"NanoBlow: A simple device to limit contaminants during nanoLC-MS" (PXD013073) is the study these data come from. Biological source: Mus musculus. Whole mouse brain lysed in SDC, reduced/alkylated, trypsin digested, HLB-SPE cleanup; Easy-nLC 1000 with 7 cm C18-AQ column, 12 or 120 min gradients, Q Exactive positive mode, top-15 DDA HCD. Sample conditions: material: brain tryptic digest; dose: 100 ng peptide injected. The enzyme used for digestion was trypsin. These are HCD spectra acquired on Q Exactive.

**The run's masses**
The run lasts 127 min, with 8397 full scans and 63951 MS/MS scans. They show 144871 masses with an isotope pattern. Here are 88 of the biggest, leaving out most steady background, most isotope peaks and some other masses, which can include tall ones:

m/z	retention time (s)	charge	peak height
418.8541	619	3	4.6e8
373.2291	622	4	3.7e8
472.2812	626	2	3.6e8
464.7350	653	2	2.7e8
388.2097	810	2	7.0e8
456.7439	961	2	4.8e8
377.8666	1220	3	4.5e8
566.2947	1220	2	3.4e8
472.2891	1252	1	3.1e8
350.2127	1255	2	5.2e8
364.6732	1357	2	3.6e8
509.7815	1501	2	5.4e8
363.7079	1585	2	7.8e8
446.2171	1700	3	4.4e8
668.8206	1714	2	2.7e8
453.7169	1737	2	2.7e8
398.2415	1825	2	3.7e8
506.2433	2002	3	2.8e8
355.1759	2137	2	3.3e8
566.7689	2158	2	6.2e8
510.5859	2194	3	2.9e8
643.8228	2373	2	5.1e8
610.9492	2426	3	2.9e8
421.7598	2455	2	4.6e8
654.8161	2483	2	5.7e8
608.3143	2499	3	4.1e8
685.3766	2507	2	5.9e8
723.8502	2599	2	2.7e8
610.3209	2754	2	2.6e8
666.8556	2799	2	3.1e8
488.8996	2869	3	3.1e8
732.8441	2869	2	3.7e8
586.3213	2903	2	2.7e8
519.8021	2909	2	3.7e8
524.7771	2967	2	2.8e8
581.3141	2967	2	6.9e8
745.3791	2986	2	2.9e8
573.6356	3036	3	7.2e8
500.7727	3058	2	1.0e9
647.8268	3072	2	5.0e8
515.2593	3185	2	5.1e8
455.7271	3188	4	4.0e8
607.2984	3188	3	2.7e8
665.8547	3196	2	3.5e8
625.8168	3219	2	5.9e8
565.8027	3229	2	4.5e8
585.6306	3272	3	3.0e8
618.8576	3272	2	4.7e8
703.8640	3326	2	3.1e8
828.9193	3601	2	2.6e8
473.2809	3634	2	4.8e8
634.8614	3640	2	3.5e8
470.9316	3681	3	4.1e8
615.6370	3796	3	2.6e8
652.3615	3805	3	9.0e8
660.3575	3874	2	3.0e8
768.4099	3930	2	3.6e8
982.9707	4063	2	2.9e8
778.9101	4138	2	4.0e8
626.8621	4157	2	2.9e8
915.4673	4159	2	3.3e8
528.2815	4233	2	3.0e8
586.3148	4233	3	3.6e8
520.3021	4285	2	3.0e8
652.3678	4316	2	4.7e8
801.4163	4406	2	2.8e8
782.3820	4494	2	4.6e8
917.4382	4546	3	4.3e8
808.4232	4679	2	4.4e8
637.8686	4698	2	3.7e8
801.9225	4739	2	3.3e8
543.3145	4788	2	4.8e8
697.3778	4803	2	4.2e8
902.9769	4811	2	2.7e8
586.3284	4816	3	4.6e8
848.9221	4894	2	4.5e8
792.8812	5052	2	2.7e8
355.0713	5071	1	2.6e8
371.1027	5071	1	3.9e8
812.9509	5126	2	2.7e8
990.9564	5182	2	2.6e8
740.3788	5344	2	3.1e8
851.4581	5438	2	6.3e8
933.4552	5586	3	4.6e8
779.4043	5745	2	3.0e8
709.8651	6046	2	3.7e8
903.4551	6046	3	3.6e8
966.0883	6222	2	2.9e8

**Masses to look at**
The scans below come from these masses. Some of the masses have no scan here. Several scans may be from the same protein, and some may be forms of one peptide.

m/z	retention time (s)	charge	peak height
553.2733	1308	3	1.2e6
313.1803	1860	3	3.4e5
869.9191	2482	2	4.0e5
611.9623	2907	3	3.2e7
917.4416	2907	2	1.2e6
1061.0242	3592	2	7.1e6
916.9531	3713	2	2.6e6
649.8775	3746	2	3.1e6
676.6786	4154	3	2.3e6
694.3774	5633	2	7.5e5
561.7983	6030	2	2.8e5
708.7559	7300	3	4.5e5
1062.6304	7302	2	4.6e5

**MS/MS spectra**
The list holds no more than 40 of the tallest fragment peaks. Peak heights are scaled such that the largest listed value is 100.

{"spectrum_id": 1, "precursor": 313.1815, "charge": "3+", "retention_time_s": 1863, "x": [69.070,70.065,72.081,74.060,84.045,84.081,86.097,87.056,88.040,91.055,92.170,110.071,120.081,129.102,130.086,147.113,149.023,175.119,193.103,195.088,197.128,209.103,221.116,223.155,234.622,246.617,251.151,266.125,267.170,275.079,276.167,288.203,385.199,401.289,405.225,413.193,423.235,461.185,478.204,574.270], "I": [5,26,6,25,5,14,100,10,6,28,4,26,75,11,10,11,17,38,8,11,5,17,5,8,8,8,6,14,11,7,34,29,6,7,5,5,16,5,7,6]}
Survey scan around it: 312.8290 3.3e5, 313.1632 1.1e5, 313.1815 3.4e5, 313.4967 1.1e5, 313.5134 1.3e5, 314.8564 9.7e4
Potential peptides:
  NGHIDIIR	0.90
Marked peaks: 86.097 [immonium L/I] | 87.056 [a1+] | 88.040 [immonium D] | 110.071 [immonium H] | 175.119 [y1+] | 288.203 [y2+] | 401.289 [y3+]

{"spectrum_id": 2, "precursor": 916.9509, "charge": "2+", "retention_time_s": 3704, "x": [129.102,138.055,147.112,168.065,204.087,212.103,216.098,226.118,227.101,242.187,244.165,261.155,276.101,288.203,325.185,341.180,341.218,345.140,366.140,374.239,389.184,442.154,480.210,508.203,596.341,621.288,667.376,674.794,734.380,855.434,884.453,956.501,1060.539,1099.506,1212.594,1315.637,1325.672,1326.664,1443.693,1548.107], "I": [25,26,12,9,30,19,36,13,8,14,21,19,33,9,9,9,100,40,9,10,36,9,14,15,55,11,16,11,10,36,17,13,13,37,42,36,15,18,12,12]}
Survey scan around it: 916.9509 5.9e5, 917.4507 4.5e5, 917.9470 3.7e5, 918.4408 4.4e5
Potential peptides:
  SQEYLLDEGMAPGTPPK	0.99
Marked peaks: 129.102 [y1-H2O+] | 147.112 [y1+] | 216.098 [b2+] | 226.118 [internal APG] | 244.165 [y2+] | 341.218 [y3+] | 345.140 [b3+] | 480.210 [a4+] | 508.203 [b4+] | 596.341 [y6+] | 621.288 [b5+] | 667.376 [y7+] | 734.380 [b6+] | 855.434 [y9+] | 1099.506 [y11+] | 1212.594 [y12+] | 1325.672 [y13+] | 1326.664 [y13+ iso1]

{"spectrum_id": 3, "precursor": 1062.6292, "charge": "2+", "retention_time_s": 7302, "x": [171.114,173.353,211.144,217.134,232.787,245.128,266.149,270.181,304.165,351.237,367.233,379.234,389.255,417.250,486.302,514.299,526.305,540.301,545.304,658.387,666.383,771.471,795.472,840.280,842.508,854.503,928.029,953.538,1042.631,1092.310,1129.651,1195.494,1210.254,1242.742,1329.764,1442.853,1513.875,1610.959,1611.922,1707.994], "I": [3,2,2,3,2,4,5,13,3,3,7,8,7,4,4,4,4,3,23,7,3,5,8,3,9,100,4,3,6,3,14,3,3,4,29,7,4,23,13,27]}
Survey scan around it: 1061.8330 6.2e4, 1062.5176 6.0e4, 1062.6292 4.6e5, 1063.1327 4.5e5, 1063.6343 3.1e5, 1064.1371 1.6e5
Potential peptides:
  IGVFPPAISISSIALLPSSVR	0.99
Marked peaks: 171.114 [b2+] | 211.144 [internal LP] | 217.134 [internal FP-CO] | 245.128 [internal FP] | 266.149 [internal PPA] | 270.181 [b3+] | 304.165 [internal GVF] | 379.234 [internal PPAI] | 389.255 [a4+] | 417.250 [b4+] | 514.299 [b5+] | 545.304 [y5+] | 658.387 [y6+] | 771.471 [y7+] | 795.472 [b8+] | 842.508 [y8+] | 854.503 [y17++] | 928.029 [y18++] | 1042.631 [y10+] | 1129.651 [y11+] | 1242.742 [y12+] | 1329.764 [y13+] | 1442.853 [y14+] | 1513.875 [y15+] | 1610.959 [y16+] | 1707.994 [y17+]

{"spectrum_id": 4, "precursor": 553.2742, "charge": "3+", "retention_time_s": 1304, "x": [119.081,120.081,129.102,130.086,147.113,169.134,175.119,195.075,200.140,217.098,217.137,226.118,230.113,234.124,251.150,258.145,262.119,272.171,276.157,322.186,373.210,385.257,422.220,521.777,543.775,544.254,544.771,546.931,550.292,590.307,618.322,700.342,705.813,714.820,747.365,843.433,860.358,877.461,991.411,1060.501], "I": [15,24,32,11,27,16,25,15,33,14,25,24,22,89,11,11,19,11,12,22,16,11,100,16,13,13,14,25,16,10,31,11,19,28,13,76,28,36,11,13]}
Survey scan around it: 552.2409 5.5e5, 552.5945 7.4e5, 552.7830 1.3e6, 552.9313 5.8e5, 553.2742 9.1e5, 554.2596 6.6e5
Potential peptides:
  QEDGQGPRPSSIEEK as its M+1 isotope	0.85
Marked peaks: 129.102 [y1-H2O+] | 130.086 [y1-NH3+] | 147.113 [y1+] | 230.113 [a2+] | 258.145 [y2-H2O+] | 276.157 [y2+] | 521.777 [y9++] | 546.931 [prec-H2O+++] | 550.292 [y10++] | 700.342 [y13++]

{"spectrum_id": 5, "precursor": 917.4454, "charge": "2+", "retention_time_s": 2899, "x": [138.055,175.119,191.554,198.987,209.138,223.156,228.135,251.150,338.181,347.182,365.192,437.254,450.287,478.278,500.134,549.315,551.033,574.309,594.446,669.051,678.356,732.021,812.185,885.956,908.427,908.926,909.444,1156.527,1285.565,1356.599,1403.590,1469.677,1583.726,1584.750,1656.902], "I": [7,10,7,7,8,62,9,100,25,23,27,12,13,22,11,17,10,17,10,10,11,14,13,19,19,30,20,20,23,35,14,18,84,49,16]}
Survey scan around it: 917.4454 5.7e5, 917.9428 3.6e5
Potential peptides:
  HLNLAENSSYMHVYR	0.99
Marked peaks: 175.119 [y1+] | 223.156 [a2+] | 228.135 [internal LN] | 251.150 [b2+] | 338.181 [y2+] | 347.182 [b3-H2O+] | 365.192 [b3+] | 437.254 [y3+] | 478.278 [b4+] | 549.315 [b5+] | 574.309 [y4+] | 678.356 [b6+] | 908.427 [prec-H2O++] | 908.926 [prec-NH3++] | 1156.527 [y9+] | 1285.565 [y10+] | 1356.599 [y11+] | 1469.677 [y12+] | 1583.726 [y13+]

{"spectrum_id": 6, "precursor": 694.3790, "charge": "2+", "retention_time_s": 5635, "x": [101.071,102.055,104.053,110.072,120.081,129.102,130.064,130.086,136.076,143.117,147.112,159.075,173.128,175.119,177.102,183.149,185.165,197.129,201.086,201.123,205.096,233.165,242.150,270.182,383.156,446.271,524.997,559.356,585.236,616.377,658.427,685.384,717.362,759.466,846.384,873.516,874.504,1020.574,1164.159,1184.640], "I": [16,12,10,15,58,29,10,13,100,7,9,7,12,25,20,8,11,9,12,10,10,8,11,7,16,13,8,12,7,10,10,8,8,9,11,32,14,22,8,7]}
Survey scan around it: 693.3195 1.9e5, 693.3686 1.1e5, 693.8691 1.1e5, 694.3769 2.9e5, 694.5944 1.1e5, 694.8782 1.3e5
Potential peptides:
  GFYFNTVLSLAR	0.99
Marked peaks: 120.081 [immonium F] | 136.076 [immonium Y] | 173.128 [internal TV-CO] | 175.119 [y1+] | 177.102 [a2+] | 201.123 [internal TV] | 205.096 [b2+] | 446.271 [y4+] | 559.356 [y5+] | 658.427 [y6+] | 759.466 [y7+] | 873.516 [y8+] | 1020.574 [y9+]

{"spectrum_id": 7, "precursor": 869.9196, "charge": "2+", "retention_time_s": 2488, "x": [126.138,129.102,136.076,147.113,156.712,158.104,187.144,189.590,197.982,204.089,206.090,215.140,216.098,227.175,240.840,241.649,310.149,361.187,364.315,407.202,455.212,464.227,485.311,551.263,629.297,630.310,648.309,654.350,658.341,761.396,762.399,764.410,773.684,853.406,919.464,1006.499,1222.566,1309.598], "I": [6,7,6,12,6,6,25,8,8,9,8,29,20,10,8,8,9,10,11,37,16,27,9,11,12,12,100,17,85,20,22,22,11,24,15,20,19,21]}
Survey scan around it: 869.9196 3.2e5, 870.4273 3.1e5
Potential peptides:
  TLSQSSESGTLPSGPPGH	0.99
Marked peaks: 187.144 [a2+] | 215.140 [b2+] | 216.098 [internal SQ] | 310.149 [y3+] | 407.202 [y4+] | 464.227 [y5+] | 551.263 [y6+] | 630.310 [y7-H2O+] | 648.309 [y7+] | 761.396 [y8+] | 919.464 [y10+] | 1006.499 [y11+] | 1222.566 [y13+] | 1309.598 [y14+]

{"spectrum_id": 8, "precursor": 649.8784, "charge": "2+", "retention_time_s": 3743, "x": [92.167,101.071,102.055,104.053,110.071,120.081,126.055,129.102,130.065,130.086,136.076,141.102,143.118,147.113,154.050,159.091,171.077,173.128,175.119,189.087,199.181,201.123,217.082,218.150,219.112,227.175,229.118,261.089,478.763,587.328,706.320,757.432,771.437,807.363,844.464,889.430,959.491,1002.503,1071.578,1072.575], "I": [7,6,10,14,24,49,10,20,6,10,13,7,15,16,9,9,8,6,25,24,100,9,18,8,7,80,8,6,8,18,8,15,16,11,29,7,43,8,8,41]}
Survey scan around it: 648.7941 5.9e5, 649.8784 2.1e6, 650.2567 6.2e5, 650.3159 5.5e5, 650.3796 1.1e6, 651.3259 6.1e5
Potential peptides:
  LLLDSGINAQVR	0.99
Marked peaks: 101.071 [immonium Q] | 175.119 [y1+] | 199.181 [a2+] | 201.123 [internal LD-CO] | 227.175 [b2+] | 229.118 [internal LD] | 587.328 [y5+] | 757.432 [y7+] | 844.464 [y8+] | 959.491 [y9+] | 1072.575 [y10+]

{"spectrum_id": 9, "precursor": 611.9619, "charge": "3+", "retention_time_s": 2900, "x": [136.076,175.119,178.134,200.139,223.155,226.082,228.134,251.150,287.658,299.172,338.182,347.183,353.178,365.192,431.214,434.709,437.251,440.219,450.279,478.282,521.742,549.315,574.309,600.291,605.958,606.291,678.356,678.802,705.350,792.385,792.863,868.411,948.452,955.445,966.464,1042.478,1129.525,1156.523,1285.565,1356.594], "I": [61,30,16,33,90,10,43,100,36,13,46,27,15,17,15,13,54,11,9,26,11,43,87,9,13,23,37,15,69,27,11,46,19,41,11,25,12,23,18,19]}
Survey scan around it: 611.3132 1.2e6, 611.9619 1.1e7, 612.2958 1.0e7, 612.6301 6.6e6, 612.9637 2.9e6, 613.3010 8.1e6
Same neutral mass as scan 5, at another charge and at about the same time. The peaks in common include that scan's b6+, y1+, y2+, y3+, y4+, y9+, y10+ and y11+.
Potential peptides:
  HLNLAENSSYMHVYR	0.99
Marked peaks: 136.076 [immonium Y] | 175.119 [y1+] | 200.139 [internal LN-CO] | 223.155 [a2+] | 228.134 [internal LN] | 251.150 [b2+] | 287.658 [y4++] | 299.172 [internal NLA] | 338.182 [y2+] | 347.183 [b3-H2O+] | 353.178 [y5++] | 365.192 [b3+] | 431.214 [b8-H2O++] | 434.709 [y6++] | 437.251 [y3+] | 440.219 [b8++] | 450.279 [a4+] | 478.282 [b4+] | 521.742 [y8++] | 549.315 [b5+] | 574.309 [y4+] | 605.958 [prec-H2O+++] | 606.291 [prec-NH3+++] | 678.356 [b6+] | 678.802 [y11++] | 705.350 [y5+] | 868.411 [y6+] | 948.452 [b9-H2O+] | 955.445 [y7+] | 966.464 [b9+] | 1042.478 [y8+] | 1129.525 [b10+] | 1156.523 [y9+] | 1285.565 [y10+] | 1356.594 [y11+]

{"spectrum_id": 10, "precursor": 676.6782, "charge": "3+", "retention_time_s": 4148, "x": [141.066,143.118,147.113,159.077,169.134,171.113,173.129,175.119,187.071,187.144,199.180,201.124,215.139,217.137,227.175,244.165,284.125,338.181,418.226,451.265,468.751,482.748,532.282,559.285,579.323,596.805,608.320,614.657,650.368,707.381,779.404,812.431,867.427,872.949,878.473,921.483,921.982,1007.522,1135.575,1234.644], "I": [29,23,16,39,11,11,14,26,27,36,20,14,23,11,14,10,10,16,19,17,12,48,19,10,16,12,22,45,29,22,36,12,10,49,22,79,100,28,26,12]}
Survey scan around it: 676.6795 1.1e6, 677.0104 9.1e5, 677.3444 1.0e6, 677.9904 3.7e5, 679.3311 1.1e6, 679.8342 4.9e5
Potential peptides:
  GEPPLYHVQEVEAQIYR	0.99
Marked peaks: 159.077 [a2+] | 175.119 [y1+] | 187.071 [b2+] | 284.125 [b3+] | 338.181 [y2+] | 451.265 [y3+] | 559.285 [y9-H2O++] | 579.323 [y4+] | 608.320 [internal PPLYH] | 614.657 [y15+++] | 650.368 [y5+] | 779.404 [y6+] | 872.949 [y14++] | 878.473 [y7+] | 921.483 [y15++] | 921.982 [y15++ iso1] | 1007.522 [y8+] | 1135.575 [y9+] | 1234.644 [y10+]

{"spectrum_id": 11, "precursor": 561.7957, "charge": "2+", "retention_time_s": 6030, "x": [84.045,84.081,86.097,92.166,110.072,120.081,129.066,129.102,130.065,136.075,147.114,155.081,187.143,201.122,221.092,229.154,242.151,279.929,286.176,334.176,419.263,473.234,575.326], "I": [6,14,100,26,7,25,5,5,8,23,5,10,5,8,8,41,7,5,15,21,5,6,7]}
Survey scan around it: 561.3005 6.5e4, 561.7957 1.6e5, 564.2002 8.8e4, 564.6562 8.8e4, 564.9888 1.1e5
Potential peptides:
  YGILQFDGPL	0.99
Marked peaks: 84.045 [immonium Q-NH3] | 86.097 [immonium L/I] | 120.081 [immonium F] | 136.075 [immonium Y] | 155.081 [internal GP] | 221.092 [b2+] | 229.154 [y2+] | 242.151 [internal LQ] | 286.176 [y3+] | 334.176 [b3+]

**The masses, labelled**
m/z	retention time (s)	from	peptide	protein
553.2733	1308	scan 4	QEDGQGPRPSSIEEK as its M+1 isotope	Caskin1
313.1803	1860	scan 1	NGHIDIIR	Caskin1
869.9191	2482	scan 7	TLSQSSESGTLPSGPPGH	Ndrg2
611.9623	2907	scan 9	HLNLAENSSYMHVYR	Pacsin1
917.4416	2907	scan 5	HLNLAENSSYMHVYR	Pacsin1
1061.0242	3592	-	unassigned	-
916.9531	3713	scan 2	SQEYLLDEGMAPGTPPK	Caskin1
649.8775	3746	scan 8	LLLDSGINAQVR	Caskin1
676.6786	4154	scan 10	GEPPLYHVQEVEAQIYR	Mtx3
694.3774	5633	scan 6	GFYFNTVLSLAR	Pi4ka
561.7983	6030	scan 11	YGILQFDGPL	Armt1
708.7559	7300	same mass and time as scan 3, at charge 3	IGVFPPAISISSIALLPSSVR	Pitpnc1
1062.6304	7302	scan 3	IGVFPPAISISSIALLPSSVR	Pitpnc1

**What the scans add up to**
- Scans 1, 2, 4 and 8: 4 peptides of Caskin-1 (Caskin1, Q6P9K8). These scans cover residues 199-206, 239-250, 728-744 and 1392-1406 of its 1431 residues.